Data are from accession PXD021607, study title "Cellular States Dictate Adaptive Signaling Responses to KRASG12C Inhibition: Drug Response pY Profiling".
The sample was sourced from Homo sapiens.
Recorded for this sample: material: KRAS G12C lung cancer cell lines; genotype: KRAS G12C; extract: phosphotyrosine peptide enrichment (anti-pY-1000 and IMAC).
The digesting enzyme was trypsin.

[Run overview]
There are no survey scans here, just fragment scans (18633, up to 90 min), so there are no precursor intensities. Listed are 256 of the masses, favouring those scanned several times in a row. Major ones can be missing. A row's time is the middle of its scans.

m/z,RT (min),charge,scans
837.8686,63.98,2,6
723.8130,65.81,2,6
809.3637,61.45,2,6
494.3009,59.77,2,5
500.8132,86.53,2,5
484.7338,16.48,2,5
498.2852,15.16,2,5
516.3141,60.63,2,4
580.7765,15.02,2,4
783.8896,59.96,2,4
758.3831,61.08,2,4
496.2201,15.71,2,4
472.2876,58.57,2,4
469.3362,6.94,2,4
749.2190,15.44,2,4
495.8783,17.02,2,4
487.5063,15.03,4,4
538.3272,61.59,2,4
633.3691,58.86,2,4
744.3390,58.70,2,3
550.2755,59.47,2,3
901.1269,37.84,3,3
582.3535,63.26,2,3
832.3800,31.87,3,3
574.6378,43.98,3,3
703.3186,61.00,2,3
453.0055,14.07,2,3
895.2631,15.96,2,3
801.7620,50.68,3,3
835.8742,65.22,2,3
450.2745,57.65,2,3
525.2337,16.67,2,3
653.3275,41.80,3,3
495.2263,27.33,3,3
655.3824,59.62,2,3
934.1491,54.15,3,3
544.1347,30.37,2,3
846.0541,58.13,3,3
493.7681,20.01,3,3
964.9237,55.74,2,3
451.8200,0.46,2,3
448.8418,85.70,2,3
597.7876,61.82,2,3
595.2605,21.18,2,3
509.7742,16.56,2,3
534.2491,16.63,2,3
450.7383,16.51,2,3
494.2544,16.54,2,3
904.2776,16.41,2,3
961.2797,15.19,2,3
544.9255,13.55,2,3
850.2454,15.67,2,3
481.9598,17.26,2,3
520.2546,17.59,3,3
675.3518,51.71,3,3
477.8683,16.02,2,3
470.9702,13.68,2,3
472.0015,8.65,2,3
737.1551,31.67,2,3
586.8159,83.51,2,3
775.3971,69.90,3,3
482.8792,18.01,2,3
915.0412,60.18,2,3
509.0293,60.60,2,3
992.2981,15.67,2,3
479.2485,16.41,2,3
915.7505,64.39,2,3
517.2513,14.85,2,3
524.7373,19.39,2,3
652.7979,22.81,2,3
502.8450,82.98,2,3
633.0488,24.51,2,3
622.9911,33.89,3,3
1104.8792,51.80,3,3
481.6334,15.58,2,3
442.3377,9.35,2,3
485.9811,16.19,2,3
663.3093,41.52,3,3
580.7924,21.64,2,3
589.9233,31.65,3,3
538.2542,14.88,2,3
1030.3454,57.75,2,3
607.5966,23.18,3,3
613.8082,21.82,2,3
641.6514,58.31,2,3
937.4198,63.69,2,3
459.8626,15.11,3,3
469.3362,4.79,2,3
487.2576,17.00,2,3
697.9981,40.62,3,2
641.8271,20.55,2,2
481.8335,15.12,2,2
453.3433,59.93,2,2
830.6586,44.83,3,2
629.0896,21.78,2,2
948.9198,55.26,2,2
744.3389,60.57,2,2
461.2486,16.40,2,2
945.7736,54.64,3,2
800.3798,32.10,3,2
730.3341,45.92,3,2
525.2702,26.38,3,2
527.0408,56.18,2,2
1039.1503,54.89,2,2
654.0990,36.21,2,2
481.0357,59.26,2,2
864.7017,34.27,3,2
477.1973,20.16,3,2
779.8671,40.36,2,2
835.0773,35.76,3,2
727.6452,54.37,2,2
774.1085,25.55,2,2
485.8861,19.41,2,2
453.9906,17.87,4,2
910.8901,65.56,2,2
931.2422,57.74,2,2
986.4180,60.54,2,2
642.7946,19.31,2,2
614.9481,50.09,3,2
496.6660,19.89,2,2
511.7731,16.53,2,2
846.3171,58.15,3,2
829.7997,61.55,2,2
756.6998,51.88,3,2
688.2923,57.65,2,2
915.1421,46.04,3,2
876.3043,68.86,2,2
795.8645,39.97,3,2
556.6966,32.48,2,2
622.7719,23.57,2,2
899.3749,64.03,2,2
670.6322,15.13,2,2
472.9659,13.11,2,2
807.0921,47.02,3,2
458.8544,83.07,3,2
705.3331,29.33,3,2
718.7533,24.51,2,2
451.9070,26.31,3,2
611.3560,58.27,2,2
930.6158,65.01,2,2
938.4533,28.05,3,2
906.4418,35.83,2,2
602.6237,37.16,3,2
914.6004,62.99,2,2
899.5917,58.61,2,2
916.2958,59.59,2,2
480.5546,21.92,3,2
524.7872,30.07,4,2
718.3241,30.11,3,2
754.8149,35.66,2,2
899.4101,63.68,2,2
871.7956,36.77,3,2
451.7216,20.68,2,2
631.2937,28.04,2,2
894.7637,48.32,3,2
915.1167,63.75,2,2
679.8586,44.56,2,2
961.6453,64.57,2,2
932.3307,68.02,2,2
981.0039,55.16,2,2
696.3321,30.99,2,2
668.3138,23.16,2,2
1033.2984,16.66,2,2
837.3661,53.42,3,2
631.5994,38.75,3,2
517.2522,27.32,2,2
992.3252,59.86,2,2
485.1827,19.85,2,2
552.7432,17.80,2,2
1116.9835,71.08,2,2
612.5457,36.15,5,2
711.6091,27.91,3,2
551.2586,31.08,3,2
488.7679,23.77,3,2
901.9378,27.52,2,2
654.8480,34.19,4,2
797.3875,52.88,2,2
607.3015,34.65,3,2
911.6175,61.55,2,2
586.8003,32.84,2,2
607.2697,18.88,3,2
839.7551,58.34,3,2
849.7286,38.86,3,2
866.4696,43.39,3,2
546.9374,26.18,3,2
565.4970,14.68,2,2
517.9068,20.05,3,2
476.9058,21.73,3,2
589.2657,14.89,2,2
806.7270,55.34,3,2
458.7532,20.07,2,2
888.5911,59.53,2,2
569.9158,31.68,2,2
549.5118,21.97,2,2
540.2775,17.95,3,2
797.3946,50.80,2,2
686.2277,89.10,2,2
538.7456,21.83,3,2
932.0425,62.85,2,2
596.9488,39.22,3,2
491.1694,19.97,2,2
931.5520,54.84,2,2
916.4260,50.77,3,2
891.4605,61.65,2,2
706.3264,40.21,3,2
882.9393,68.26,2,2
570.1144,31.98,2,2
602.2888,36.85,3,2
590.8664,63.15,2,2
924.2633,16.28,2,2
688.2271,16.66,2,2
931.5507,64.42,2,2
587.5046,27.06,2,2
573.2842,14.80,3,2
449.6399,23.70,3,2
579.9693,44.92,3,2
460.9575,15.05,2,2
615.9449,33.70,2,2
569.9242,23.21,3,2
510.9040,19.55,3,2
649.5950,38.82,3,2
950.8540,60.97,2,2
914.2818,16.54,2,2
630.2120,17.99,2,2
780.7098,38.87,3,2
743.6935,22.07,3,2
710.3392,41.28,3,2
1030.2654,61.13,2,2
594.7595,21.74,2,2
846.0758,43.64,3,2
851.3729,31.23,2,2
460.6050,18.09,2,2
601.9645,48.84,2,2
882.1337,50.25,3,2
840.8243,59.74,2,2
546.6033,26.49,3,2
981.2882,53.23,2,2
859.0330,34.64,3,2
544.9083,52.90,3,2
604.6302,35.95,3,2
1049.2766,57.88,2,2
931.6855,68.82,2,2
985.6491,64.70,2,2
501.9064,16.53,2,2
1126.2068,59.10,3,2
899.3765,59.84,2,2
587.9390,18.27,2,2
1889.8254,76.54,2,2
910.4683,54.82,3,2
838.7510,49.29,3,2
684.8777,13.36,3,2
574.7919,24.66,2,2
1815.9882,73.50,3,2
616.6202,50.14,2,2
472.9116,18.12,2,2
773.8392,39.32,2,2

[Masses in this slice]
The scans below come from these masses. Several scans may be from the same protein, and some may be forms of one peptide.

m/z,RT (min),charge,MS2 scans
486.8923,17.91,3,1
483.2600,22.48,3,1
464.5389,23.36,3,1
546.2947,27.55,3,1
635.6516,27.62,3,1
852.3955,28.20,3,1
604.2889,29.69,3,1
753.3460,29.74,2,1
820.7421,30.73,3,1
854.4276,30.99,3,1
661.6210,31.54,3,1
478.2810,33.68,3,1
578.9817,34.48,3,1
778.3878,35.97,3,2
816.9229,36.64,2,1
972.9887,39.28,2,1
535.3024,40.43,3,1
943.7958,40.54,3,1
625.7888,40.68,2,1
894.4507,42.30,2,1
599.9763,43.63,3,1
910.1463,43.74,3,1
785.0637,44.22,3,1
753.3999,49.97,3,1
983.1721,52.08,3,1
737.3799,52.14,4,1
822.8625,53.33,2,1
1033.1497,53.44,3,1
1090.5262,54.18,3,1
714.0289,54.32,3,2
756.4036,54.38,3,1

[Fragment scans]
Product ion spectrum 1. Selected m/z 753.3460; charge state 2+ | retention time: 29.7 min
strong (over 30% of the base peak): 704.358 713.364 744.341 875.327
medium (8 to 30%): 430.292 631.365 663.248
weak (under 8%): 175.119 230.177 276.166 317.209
Annotation: y1 (175.12), y2 (276.17), y5 (663.25), y7 (875.33), b2 (430.29), b4 (631.37), p-H3PO4++ (704.36), p-H2O++ (744.34)
Best candidate: [+229.1629]-SLSNPDY[+79.9663]SGTR
Reliability: confident, 98%
Source protein: Transmembrane channel-like protein 5 (TMC5, Q6UXY8)

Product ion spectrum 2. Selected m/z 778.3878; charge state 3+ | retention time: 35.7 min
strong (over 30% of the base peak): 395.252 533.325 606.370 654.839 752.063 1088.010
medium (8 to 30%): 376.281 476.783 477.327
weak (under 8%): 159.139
Annotation: y1 (376.28), y2 (477.33), y3 (606.37), b3++ (395.25), b4++ (476.78), b5++ (533.33), b6++ (654.84)
Best candidate: [+229.1629]-K[+229.1629]SDYLY[+79.9663]SC[+57.0215]GDETK[+229.1629]
Reliability: confident, 99%
Source protein: Sprouty-related, EVH1 domain-containing protein 1 (SPRED1, Q7Z699)

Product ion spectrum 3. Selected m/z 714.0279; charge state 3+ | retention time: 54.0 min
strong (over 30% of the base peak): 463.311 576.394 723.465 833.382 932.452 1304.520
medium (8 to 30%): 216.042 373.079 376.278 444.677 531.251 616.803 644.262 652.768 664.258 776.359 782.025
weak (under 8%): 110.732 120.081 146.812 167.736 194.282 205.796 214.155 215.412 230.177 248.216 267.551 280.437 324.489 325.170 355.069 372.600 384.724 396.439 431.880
Annotation: y1 (376.28), y2 (463.31), y3 (576.39), y4 (723.47), b5 (776.36), b6 (833.38), b7 (932.45), b9 (1304.52), int EY[+79.9663]-H2O (355.07), int EY[+79.9663] (373.08), Imm-F (120.08), Imm-Y(ph) (216.04)
Best candidate: [+229.1629]-SQESDGVEY[+79.9663]IFISK[+229.1629]
Reliability: confident, 99%
Source protein: MAGUK p55 subfamily member 7 (MPP7, Q5T2T1)

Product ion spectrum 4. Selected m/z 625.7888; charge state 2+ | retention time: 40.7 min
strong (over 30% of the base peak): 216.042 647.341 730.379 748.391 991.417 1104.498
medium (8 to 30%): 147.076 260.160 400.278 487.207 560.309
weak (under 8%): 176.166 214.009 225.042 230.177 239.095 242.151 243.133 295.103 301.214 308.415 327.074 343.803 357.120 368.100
Annotation: y1 (147.08), y2 (260.16), b2 (400.28), b3 (560.31), b4 (647.34), b5 (748.39), b6 (991.42), b7 (1104.50), y2-H2O (242.15), y2-NH3 (243.13), b5-H2O (730.38), int Y[+79.9663]L (357.12), Imm-Y(ph) (216.04)
Best candidate: [+229.1629]-AVC[+57.0215]STY[+79.9663]LQ
Reliability: confident, 99%
Source protein: Homeodomain-interacting protein kinase 1 (HIPK1, Q86Z02) (or a close relative)

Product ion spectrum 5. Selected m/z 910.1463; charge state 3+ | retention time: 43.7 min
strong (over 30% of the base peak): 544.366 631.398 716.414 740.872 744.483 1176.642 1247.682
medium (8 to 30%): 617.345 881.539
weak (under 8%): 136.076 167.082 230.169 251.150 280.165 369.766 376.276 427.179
Annotation: y1 (376.28), y3 (544.37), y4 (631.40), y5 (744.48), y6 (881.54), y11++ (740.87), b5 (617.35), b6 (716.41), b10 (1176.64), b11 (1247.68), int HL (251.15), Imm-Y (136.08), intact tag (230.17)
Best candidate: [+229.1629]-AATSGVPSIYAPSTY[+79.9663]AHLSPAK[+229.1629] picked at isotope +1
Reliability: leaning, 75%
Lower-ranked matches: [+229.1629]-AATSGVPSIYAPST[+79.9663]YAHLSPAK[+229.1629] picked at isotope +1 (doubtful, 5%); [+229.1629]-AATSGVPSIYAPS[+79.9663]TYAHLSPAK[+229.1629] picked at isotope +1 (doubtful, 5%)
The doubt is over which residue is modified.
Source protein: Lipolysis-stimulated lipoprotein receptor (LSR, Q86X29)

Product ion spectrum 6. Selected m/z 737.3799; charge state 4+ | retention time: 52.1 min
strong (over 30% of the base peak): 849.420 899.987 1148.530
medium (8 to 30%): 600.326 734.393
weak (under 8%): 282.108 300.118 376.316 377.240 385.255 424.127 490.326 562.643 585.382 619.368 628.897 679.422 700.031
Annotation: y3 (385.26), y9++ (585.38), y10++ (628.90), y11++ (679.42), y14++ (899.99), y14+++ (600.33), y17+++ (700.03), b1 (377.24), b2 (490.33), b3 (619.37), b4 (734.39), b5 (849.42), b8 (1148.53), int DPS-H2O (282.11), int DPS (300.12)
Best candidate: [+229.1629]-FLEDDPSDPTY[+79.9663]TSSLGGK[+229.1629]IPIR
Reliability: leaning, 80%
Lower-ranked matches: [+229.1629]-FLEDDPSDPT[+79.9663]YTSSLGGK[+229.1629]IPIR (doubtful, 10%)
The doubt is over which residue is modified.
Source protein: Ephrin type-B receptor 3 (EPHB3, P54753)

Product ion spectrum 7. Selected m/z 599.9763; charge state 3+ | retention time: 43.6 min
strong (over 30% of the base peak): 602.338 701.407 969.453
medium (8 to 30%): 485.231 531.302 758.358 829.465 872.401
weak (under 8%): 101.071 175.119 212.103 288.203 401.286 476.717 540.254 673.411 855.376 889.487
Annotation: y1 (175.12), y2 (288.20), y3 (401.29), y5 (758.36), y6 (872.40), y7 (969.45), y7++ (485.23), b3 (531.30), b4 (602.34), b5 (701.41), b6 (829.47), y6-NH3 (855.38), y7-NH3++ (476.72), a5 (673.41), int PN (212.10), Imm-Q (101.07)
Best candidate: [+229.1629]-VSDAVQPNNY[+79.9663]LIR
Reliability: confident, 99%
Source protein: Plakophilin-4 (PKP4, Q99569)

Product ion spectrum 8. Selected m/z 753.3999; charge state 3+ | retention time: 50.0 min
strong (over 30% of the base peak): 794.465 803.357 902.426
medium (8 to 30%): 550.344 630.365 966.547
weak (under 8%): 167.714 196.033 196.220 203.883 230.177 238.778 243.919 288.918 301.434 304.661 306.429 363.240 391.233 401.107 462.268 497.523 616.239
Annotation: y3 (550.34), y5 (794.47), y7 (966.55), y10++ (630.37), b5 (803.36), b6 (902.43), int VPPP (391.23)
Best candidate: [+229.1629]-VSSGY[+79.9663]VPPPVATPFSSK[+229.1629]
Reliability: fairly confident, 90%
Source protein: Zyxin (ZYX, Q15942)

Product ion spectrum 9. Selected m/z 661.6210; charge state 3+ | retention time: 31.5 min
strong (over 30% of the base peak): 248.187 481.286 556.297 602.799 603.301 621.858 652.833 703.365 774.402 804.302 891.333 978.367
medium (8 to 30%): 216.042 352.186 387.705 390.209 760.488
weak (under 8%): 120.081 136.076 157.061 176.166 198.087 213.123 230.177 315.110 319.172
Annotation: y3 (319.17), y4 (390.21), y7 (804.30), y8 (891.33), y9 (978.37), b3 (556.30), b4 (703.37), b5 (774.40), Imm-F (120.08), Imm-Y (136.08), Imm-Y(ph) (216.04)
Best candidate: [+229.1629]-NPDFAGSSSSGNY[+79.9663]AGSR
Reliability: confident, 99%
Source protein: Transmembrane channel-like protein 5 (TMC5, Q6UXY8)

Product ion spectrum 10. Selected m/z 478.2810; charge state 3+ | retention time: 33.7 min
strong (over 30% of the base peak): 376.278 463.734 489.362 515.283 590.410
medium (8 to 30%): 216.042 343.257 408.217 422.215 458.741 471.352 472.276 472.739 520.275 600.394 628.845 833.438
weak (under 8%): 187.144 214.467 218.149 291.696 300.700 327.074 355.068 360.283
Annotation: y1 (376.28), y2 (489.36), y3 (590.41), y4 (833.44), b1 (343.26), b3 (600.39), b3++ (300.70), b4++ (422.22), b5++ (472.74), y4-H2O++ (408.22), y5-H2O++ (458.74), b3-H2O++ (291.70), b5-H2O++ (463.73), b6-H2O++ (520.28), a2 (471.35), p-H2O+++ (472.28), Imm-Y(ph) (216.04)
Best candidate: [+229.1629]-LRTY[+79.9663]TLK[+229.1629]
Reliability: leaning, 75%
Source protein: F-box/LRR-repeat protein 8 (FBXL8, Q96CD0), if the peptide is right

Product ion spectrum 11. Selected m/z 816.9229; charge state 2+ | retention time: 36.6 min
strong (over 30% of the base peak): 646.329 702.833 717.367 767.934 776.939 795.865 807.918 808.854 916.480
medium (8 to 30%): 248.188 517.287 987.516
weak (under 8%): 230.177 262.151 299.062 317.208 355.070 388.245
Annotation: y5 (916.48), y6 (987.52), b1 (317.21), b2 (388.25), b3 (517.29), b4 (646.33), b5 (717.37), p-H3PO4++ (767.93), p-H2O++ (807.92)
Best candidate: [+229.1629]-SAEEAPLY[+79.9663]SK[+229.1629]
Reliability: fairly confident, 95%
Source protein: Tyrosine-protein phosphatase non-receptor type 18 (PTPN18, Q99952)

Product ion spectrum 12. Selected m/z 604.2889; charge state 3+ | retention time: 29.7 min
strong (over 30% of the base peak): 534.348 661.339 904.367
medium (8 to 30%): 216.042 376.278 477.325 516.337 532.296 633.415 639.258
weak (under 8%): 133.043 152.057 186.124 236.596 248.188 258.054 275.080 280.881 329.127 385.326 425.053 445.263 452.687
Annotation: y1 (376.28), y2 (477.33), y3 (534.35), y4 (633.42), b2 (445.26), b3 (532.30), b4 (661.34), b5 (904.37), y3-H2O (516.34), int C[+57.0215]N (275.08), Imm-C(cam) (133.04), Imm-Y(ph) (216.04)
Best candidate: [+229.1629]-SQSEY[+79.9663]C[+57.0215]NVGTK[+229.1629]
Reliability: confident, 99%
Source protein: WD repeat and FYVE domain-containing protein 3 (WDFY3, Q8IZQ1)

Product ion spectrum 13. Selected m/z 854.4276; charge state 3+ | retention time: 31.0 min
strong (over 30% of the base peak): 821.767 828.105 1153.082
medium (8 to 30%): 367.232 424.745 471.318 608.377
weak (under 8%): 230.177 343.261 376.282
Annotation: y1 (376.28), y4++ (367.23), y5++ (424.75), b1 (343.26), b2 (471.32), b3 (608.38), p-H3PO4+++ (821.77)
Best candidate: [+229.1629]-LQHQQLY[+79.9663]YSQDDSNRK[+229.1629]
Reliability: tentative, 40%
Lower-ranked matches: [+229.1629]-LQHQQLYY[+79.9663]SQDDSNRK[+229.1629] (tentative, 40%); [+229.1629]-LQHQQLYYS[+79.9663]QDDSNRK[+229.1629] (doubtful, 5%)
The doubt is over which residue is modified.
Source protein: Plakophilin-4 (PKP4, Q99569)

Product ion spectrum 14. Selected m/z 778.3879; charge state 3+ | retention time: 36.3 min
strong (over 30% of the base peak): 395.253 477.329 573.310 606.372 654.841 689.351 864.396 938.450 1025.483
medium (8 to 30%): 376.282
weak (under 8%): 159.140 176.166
Same precursor as scan 2. A modification may sit on another residue here, which would move the fragments between the two sites. Shared peaks include scan 2's b3++, b6++, y1, y2 and y3.
Annotation: y1 (376.28), y2 (477.33), y3 (606.37), y6 (938.45), y7 (1025.48), b3++ (395.25), b5++ (573.31), b6++ (654.84), b10++ (864.40), b7-H2O++ (689.35)
Best candidate: [+229.1629]-K[+229.1629]SDY[+79.9663]LYSC[+57.0215]GDETK[+229.1629]
Reliability: fairly confident, 95%
Source protein: Sprouty-related, EVH1 domain-containing protein 1 (SPRED1, Q7Z699)

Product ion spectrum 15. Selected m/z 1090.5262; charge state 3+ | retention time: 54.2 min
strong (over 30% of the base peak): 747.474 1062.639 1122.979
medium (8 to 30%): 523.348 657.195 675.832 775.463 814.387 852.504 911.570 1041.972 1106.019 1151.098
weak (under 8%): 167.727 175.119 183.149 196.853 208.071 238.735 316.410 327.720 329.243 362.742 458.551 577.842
Annotation: y2 (523.35), y5 (852.50), y7 (1062.64), b1 (329.24), b5 (747.47), b10++ (675.83), int PSDNY[+79.9663] (657.20)
Best candidate: [+229.1629]-VPLAHPEDM[+15.9949]DPSDNY[+79.9663]AEPIDTIFK[+229.1629] picked at isotope +1
Reliability: leaning, 80%
Lower-ranked matches: [+229.1629]-VPLAHPEDM[+15.9949]DPS[+79.9663]DNYAEPIDTIFK[+229.1629] picked at isotope +1 (doubtful, 10%)
The doubt is over which residue is modified.
Source protein: Rho GTPase-activating protein 5 (ARHGAP5, Q13017)

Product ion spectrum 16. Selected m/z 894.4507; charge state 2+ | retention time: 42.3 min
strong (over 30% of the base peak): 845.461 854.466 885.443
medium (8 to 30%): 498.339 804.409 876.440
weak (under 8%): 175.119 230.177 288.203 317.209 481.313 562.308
Annotation: y1 (175.12), y2 (288.20), y4 (498.34), b4 (562.31), b7 (804.41), y4-NH3 (481.31), p-H3PO4++ (845.46), p-H2O++ (885.44)
Best candidate: [+229.1629]-SSSAGGQGSY[+79.9663]VPLLR
Reliability: leaning, 70%
Lower-ranked matches: [+229.1629]-SSSAGGQGS[+79.9663]YVPLLR (doubtful, 20%)
The doubt is over which residue is modified.
Source protein: Lipolysis-stimulated lipoprotein receptor (LSR, Q86X29)

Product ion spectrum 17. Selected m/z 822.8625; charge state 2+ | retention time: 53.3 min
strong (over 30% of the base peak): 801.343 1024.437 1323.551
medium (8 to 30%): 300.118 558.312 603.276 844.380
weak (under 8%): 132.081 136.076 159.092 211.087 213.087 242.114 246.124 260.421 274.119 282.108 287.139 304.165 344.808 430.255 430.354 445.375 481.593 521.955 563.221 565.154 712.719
Annotation: y2 (304.17), y5 (603.28), y8 (844.38), b2 (430.26), b3 (558.31), b4 (801.34), b7-H2O (1024.44), b10-H2O (1323.55), int PD (213.09), int PGS (242.11), int SW-CO (246.12), int SW (274.12), int SPD-H2O (282.11), int SPD (300.12), Imm-Y (136.08), Imm-W (159.09)
Best candidate: [+229.1629]-AEQY[+79.9663]PGSPDSWV
Reliability: fairly confident, 90%
Source protein: Plakophilin-4 (PKP4, Q99569)

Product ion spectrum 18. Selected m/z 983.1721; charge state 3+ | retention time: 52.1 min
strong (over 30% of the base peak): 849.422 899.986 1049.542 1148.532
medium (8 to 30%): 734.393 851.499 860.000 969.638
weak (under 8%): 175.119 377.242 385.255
Annotation: y1 (175.12), y3 (385.26), y7 (969.64), y14++ (899.99), y17++ (1049.54), b1 (377.24), b4 (734.39), b5 (849.42), b8 (1148.53)
Best candidate: [+229.1629]-FLEDDPSDPTY[+79.9663]TSSLGGK[+229.1629]IPIR picked at isotope +1
Reliability: leaning, 70%
Lower-ranked matches: [+229.1629]-FLEDDPSDPTYTS[+79.9663]SLGGK[+229.1629]IPIR picked at isotope +1 (doubtful, 5%); [+229.1629]-FLEDDPSDPTYT[+79.9663]SSLGGK[+229.1629]IPIR picked at isotope +1 (doubtful, 5%); [+229.1629]-FLEDDPSDPTYTSS[+79.9663]LGGK[+229.1629]IPIR picked at isotope +1 (doubtful, 5%)
The doubt is over which residue is modified.
Source protein: Ephrin type-B receptor 3 (EPHB3, P54753)

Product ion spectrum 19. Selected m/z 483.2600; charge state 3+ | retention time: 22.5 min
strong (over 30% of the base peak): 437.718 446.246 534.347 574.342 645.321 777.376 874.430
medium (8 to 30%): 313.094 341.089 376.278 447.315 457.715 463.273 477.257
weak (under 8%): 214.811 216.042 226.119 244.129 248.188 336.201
Annotation: nothing assigned
Best candidate: no reliable match

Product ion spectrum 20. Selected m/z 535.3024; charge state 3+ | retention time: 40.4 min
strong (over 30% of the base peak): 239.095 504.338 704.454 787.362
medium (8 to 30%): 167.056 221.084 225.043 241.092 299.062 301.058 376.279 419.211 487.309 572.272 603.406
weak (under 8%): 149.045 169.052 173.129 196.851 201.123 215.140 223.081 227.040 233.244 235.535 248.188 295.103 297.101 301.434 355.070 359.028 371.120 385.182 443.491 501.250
Annotation: y1 (376.28), y2 (504.34), y3 (603.41), y4 (704.45), b2 (572.27), b4 (787.36), y2-NH3 (487.31), int TV-CO (173.13), int TV (201.12), int IT (215.14)
Best candidate: [+229.1629]-VY[+79.9663]SQITVQK[+229.1629]
Reliability: confident, 99%
Source protein: Epidermal growth factor receptor kinase substrate 8 (EPS8, Q12929)

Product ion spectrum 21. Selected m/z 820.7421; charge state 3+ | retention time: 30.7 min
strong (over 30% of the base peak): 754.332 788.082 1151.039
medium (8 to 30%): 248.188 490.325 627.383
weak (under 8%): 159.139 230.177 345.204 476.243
Annotation: y2 (490.33), y3 (627.38), b1 (345.20), b2 (476.24), b4 (754.33)
Best candidate: [+229.1629]-DMYDK[+229.1629]EY[+79.9663]YSVHNK[+229.1629] picked at isotope +1
Reliability: tentative, 40%
Lower-ranked matches: [+229.1629]-DMYDK[+229.1629]EYY[+79.9663]SVHNK[+229.1629] picked at isotope +1 (tentative, 40%); [+229.1629]-DMYDK[+229.1629]EYYS[+79.9663]VHNK[+229.1629] picked at isotope +1 (doubtful, 5%)
The doubt is over which residue is modified.
Source protein: Hepatocyte growth factor receptor (MET, P08581)

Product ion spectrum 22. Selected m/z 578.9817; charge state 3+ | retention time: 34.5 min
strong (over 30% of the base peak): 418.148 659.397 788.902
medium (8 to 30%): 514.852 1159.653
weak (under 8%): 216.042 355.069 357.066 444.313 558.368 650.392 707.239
Annotation: y2 (418.15), y5 (707.24), b6++ (514.85), b7++ (558.37), b9++ (659.40), b9-H2O++ (650.39), Imm-Y(ph) (216.04)
Best candidate: [+229.1629]-K[+229.1629]GTGLLSSDY[+79.9663]R
Reliability: fairly confident, 90%
Source protein: Zinc finger CCCH-type antiviral protein 1 (ZC3HAV1, Q7Z2W4)

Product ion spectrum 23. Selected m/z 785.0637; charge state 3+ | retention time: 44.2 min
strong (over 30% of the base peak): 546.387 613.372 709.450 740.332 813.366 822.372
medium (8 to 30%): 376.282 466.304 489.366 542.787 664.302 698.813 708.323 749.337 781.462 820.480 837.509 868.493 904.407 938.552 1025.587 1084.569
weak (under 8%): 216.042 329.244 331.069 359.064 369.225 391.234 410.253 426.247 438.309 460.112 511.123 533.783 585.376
Annotation: y1 (376.28), y2 (489.37), y3 (546.39), y4 (709.45), y5 (837.51), y6 (938.55), y7 (1025.59), b1 (329.24), b2 (466.30), b3 (613.37), b5 (781.46), b5++ (391.23), b6 (868.49), b8 (1084.57), b8++ (542.79), b9++ (664.30), b12++ (822.37), y5-NH3 (820.48), b8-H2O++ (533.78), b10-H2O++ (698.81), b11-H2O++ (749.34), b12-H2O++ (813.37), a2 (438.31), a3 (585.38), int Y[+79.9663]S (331.07), int DY[+79.9663] (359.06), int TDY[+79.9663] (460.11), Imm-Y(ph) (216.04)
Best candidate: [+229.1629]-VHFPASTDY[+79.9663]STQYGLK[+229.1629] picked at isotope +1
Reliability: fairly confident, 90%
Lower-ranked matches: [+229.1629]-VHFPAST[+79.9663]DYSTQYGLK[+229.1629] picked at isotope +1 (doubtful, 5%)
The doubt is over which residue is modified.
Source protein: Plakophilin-4 (PKP4, Q99569)

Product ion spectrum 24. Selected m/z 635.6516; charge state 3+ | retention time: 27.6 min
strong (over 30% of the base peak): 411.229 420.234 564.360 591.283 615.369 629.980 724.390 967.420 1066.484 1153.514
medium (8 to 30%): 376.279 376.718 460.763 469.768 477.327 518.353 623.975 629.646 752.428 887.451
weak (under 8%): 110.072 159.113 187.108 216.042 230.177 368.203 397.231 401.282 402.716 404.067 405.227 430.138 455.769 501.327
Annotation: y1 (376.28), y2 (477.33), y3 (564.36), y4 (724.39), y5 (967.42), y6 (1066.48), y7 (1153.51), b3 (501.33), b4 (615.37), b5 (752.43), b5++ (376.72), b6++ (420.23), b7++ (469.77), b8++ (591.28), b5-NH3++ (368.20), b6-H2O++ (411.23), b7-H2O++ (460.76), p-H2O+++ (629.65), p-NH3+++ (629.98), int SV-CO (159.11), int SV (187.11), int Y[+79.9663]C[+57.0215] (404.07), int SVY[+79.9663] (430.14), Imm-H (110.07), Imm-Y(ph) (216.04)
Best candidate: [+229.1629]-AVTNHSVY[+79.9663]C[+57.0215]STK[+229.1629]
Reliability: fairly confident, 95%
Source protein: L-xylulose reductase (DCXR, Q7Z4W1)

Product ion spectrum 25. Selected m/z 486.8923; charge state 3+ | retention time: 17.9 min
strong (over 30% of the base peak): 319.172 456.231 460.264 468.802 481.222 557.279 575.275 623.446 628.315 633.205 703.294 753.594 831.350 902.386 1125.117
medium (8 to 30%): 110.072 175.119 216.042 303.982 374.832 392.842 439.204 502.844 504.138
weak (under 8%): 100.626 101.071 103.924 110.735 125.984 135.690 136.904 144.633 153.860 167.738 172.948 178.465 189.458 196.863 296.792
Annotation: y1 (175.12), y3 (319.17), y4 (456.23), y5 (557.28), y6 (628.32), b2 (460.26), b3 (703.29), b4 (831.35), b5 (902.39), y4-NH3 (439.20), Imm-Q (101.07), Imm-H (110.07), Imm-Y(ph) (216.04)
Best candidate: [+229.1629]-TEY[+79.9663]QATHGSR
Reliability: confident, 99%
Source protein: Isoform 2 of Band 4.1-like protein 4B (EPB41L4B, Q9H329-2) (or a close relative)

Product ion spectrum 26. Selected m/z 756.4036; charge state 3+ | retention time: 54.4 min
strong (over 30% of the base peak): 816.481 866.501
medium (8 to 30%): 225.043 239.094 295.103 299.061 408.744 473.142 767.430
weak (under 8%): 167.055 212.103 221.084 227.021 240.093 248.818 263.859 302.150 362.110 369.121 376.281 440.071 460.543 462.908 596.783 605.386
Annotation: y1 (376.28), y3 (605.39), y5 (816.48), y5++ (408.74), b5 (767.43), b6 (866.50), int PN (212.10), int TY[+79.9663]Q (473.14)
Best candidate: [+229.1629]-ATFFAVTY[+79.9663]QIPNTQK[+229.1629]
Reliability: fairly confident, 85%
Source protein: Uncharacterized protein KIAA1671 (KIAA1671, Q9BY89)

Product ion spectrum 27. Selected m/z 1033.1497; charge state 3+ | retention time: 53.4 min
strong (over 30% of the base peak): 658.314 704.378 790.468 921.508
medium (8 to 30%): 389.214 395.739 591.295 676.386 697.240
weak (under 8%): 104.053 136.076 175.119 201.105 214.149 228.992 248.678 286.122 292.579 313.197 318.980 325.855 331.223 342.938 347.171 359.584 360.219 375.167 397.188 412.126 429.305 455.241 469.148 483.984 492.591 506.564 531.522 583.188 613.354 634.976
Annotation: y1 (175.12), y3 (389.21), y6 (658.31), b6 (790.47), b7 (921.51), int PMG (286.12), int PGGY (375.17), int PPAM (397.19), int PPPPAM (591.30), Imm-M (104.05), Imm-Y (136.08)
Best candidate: [+229.1629]-TPPPPAMIPMGPAYNGY[+79.9663]PGGYPGDVDR picked at isotope +1
Reliability: doubtful, 20%
Lower-ranked matches: [+229.1629]-TPPPPAMIPMGPAYNGYPGGY[+79.9663]PGDVDR picked at isotope +1 (doubtful, 20%); [+229.1629]-TPPPPAMIPMGPAY[+79.9663]NGYPGGYPGDVDR picked at isotope +1 (doubtful, 15%)
The doubt is over which residue is modified.
Source protein: Lipolysis-stimulated lipoprotein receptor (LSR, Q86X29), if the peptide is right

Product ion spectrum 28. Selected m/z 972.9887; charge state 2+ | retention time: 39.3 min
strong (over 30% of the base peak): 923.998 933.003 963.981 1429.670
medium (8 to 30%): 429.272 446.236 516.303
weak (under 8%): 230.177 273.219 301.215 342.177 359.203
Annotation: y3 (359.20), y4 (446.24), y13 (1429.67), b2 (429.27), b3 (516.30), y3-NH3 (342.18), p-H3PO4++ (924.00), p-H2O++ (963.98)
Best candidate: [+229.1629]-AQSPSY[+79.9663]VISTGVSPSR
Reliability: fairly confident, 85%
Source protein: Plakophilin-4 (PKP4, Q99569)

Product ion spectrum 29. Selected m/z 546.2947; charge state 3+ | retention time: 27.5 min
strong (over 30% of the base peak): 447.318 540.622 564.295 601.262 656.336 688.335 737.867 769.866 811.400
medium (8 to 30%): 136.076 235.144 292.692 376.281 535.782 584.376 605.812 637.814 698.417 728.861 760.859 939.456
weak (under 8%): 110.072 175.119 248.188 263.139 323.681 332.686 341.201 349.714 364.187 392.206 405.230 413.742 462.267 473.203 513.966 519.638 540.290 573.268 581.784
Annotation: y1 (376.28), y2 (447.32), y3 (584.38), y3++ (292.69), y4 (698.42), y4++ (349.71), y5++ (413.74), b1 (473.20), b2 (601.26), b4 (811.40), b5 (939.46), y4-NH3++ (341.20), y5-NH3++ (405.23), a2 (573.27), p-H2O+++ (540.29), p-NH3+++ (540.62), Imm-H (110.07), Imm-Y (136.08)
Best candidate: [+229.1629]-Y[+79.9663]QPLQNHAK[+229.1629]
Reliability: confident, 99%
Source protein: LINE-1 retrotransposable element ORF1 protein (L1RE1, Q9UN81)

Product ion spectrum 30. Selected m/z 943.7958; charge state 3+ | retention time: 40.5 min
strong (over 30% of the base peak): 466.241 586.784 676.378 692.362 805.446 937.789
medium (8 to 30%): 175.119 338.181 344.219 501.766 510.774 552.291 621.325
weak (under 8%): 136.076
Annotation: y1 (175.12), y2 (338.18), y3 (466.24), y5 (676.38), y8++ (586.78), b1 (344.22), b3 (621.33), b4 (692.36), b5 (805.45), p-NH3+++ (937.79), Imm-Y (136.08)
Best candidate: [+229.1629]-NNYALNTTATYAEPY[+79.9663]RPIQYR picked at isotope +1
Reliability: leaning, 75%
Lower-ranked matches: [+229.1629]-NNYALNTTATY[+79.9663]AEPYRPIQYR picked at isotope +1 (doubtful, 5%)
The doubt is over which residue is modified.
Source protein: Plakophilin-4 (PKP4, Q99569), if the peptide is right

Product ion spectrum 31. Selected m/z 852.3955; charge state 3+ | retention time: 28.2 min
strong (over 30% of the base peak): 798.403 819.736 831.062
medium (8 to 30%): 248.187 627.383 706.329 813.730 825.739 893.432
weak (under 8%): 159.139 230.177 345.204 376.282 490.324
Annotation: y1 (376.28), y2 (490.32), y3 (627.38), y9++ (893.43), b1 (345.20), b4-CH4SO (706.33), p-H3PO4+++ (819.74), p-CH4SO+++ (831.06)
Best candidate: [+229.1629]-DM[+15.9949]YDK[+229.1629]EY[+79.9663]Y[+79.9663]SVHNK[+229.1629]
Reliability: leaning, 65%
Lower-ranked matches: [+229.1629]-DM[+15.9949]Y[+79.9663]DK[+229.1629]EY[+79.9663]YSVHNK[+229.1629] (doubtful, 10%); [+229.1629]-DM[+15.9949]Y[+79.9663]DK[+229.1629]EYY[+79.9663]SVHNK[+229.1629] (doubtful, 10%)
The doubt is over which residue is modified.
Source protein: Hepatocyte growth factor receptor (MET, P08581)

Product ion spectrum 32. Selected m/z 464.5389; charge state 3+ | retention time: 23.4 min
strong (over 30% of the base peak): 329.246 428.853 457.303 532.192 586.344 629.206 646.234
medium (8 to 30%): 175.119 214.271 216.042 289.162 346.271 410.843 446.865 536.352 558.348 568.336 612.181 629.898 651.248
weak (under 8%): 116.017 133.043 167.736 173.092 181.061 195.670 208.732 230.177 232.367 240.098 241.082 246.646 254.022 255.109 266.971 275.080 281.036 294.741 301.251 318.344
Annotation: y1 (175.12), y2 (289.16), y3 (532.19), y4 (646.23), b3 (586.34), y4-NH3 (629.21), a3 (558.35), int C[+57.0215]N (275.08), Imm-C(cam) (133.04), Imm-Y(ph) (216.04)
Best candidate: [+229.1629]-VQEC[+57.0215]NY[+79.9663]NR
Reliability: confident, 99%
Source protein: Plakophilin-4 (PKP4, Q99569)

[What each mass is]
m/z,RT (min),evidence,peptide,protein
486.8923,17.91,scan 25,[+229.1629]-TEY[+79.9663]QATHGSR,EPB41L4B (or a close relative)
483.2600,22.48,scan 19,unlabelled,-
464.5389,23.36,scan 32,[+229.1629]-VQEC[+57.0215]NY[+79.9663]NR,PKP4
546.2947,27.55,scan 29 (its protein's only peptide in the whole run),[+229.1629]-Y[+79.9663]QPLQNHAK[+229.1629],L1RE1 (rests on one peptide)
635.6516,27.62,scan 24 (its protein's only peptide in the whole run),[+229.1629]-AVTNHSVY[+79.9663]C[+57.0215]STK[+229.1629],DCXR (rests on one peptide)
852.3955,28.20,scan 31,[+229.1629]-DM[+15.9949]YDK[+229.1629]EY[+79.9663]Y[+79.9663]SVHNK[+229.1629] (site uncertain),MET
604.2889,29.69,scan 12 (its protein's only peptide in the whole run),[+229.1629]-SQSEY[+79.9663]C[+57.0215]NVGTK[+229.1629],WDFY3 (rests on one peptide)
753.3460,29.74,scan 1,[+229.1629]-SLSNPDY[+79.9663]SGTR,TMC5
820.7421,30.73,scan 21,[+229.1629]-DMYDK[+229.1629]EY[+79.9663]YSVHNK[+229.1629] picked at isotope +1 (site uncertain),MET
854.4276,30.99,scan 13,[+229.1629]-LQHQQLY[+79.9663]YSQDDSNRK[+229.1629] (site uncertain),PKP4
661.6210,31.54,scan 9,[+229.1629]-NPDFAGSSSSGNY[+79.9663]AGSR,TMC5
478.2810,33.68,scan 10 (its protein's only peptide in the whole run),[+229.1629]-LRTY[+79.9663]TLK[+229.1629] (uncertain),"FBXL8, if the peptide is right (rests on one peptide)"
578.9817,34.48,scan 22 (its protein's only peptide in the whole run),[+229.1629]-K[+229.1629]GTGLLSSDY[+79.9663]R,ZC3HAV1 (rests on one peptide)
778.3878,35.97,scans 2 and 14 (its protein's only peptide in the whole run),[+229.1629]-K[+229.1629]SDYLY[+79.9663]SC[+57.0215]GDETK[+229.1629],SPRED1 (rests on one peptide)
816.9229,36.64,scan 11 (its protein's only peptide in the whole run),[+229.1629]-SAEEAPLY[+79.9663]SK[+229.1629],PTPN18 (rests on one peptide)
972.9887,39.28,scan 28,[+229.1629]-AQSPSY[+79.9663]VISTGVSPSR,PKP4
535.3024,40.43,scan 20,[+229.1629]-VY[+79.9663]SQITVQK[+229.1629],EPS8
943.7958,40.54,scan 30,[+229.1629]-NNYALNTTATYAEPY[+79.9663]RPIQYR picked at isotope +1 (uncertain),"PKP4, if the peptide is right"
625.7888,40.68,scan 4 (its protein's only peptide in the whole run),[+229.1629]-AVC[+57.0215]STY[+79.9663]LQ,HIPK1 (or a close relative) (rests on one peptide)
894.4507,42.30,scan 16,[+229.1629]-SSSAGGQGSY[+79.9663]VPLLR (site uncertain),LSR
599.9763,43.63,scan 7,[+229.1629]-VSDAVQPNNY[+79.9663]LIR,PKP4
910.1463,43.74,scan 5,[+229.1629]-AATSGVPSIYAPSTY[+79.9663]AHLSPAK[+229.1629] picked at isotope +1 (site uncertain),LSR
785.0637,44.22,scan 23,[+229.1629]-VHFPASTDY[+79.9663]STQYGLK[+229.1629] picked at isotope +1 (site uncertain),PKP4
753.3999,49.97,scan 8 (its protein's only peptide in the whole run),[+229.1629]-VSSGY[+79.9663]VPPPVATPFSSK[+229.1629],ZYX (rests on one peptide)
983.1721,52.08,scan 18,[+229.1629]-FLEDDPSDPTY[+79.9663]TSSLGGK[+229.1629]IPIR picked at isotope +1 (site uncertain),EPHB3
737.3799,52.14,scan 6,[+229.1629]-FLEDDPSDPTY[+79.9663]TSSLGGK[+229.1629]IPIR (site uncertain),EPHB3
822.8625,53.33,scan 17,[+229.1629]-AEQY[+79.9663]PGSPDSWV,PKP4
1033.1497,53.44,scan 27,[+229.1629]-TPPPPAMIPMGPAYNGY[+79.9663]PGGYPGDVDR picked at isotope +1 (only a guess),"LSR, if the peptide is right"
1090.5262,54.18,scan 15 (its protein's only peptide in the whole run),[+229.1629]-VPLAHPEDM[+15.9949]DPSDNY[+79.9663]AEPIDTIFK[+229.1629] picked at isotope +1 (site uncertain),ARHGAP5 (rests on one peptide)
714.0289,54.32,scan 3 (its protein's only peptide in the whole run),[+229.1629]-SQESDGVEY[+79.9663]IFISK[+229.1629],MPP7 (rests on one peptide)
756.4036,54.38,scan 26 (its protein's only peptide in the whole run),[+229.1629]-ATFFAVTY[+79.9663]QIPNTQK[+229.1629],KIAA1671 (rests on one peptide)

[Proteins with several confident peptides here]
- Scans 1 and 9: 2 peptides of Transmembrane channel-like protein 5 (TMC5, Q6UXY8). These scans cover residues 77-87 and 134-150 of its 1006 residues.
- Scans 5 and 16: 2 peptides of Lipolysis-stimulated lipoprotein receptor (LSR, Q86X29). These scans cover residues 314-335 and 363-377 of its 649 residues. Scan 27 may belong here too.
- Scans 7, 13, 17, 23, 28 and 32: 6 peptides of Plakophilin-4 (PKP4, Q99569). These scans cover residues 105-117, 219-234, 489-496, 1109-1124, 1148-1163 and 1181-1192 of its 1192 residues. Scan 30 may belong here too.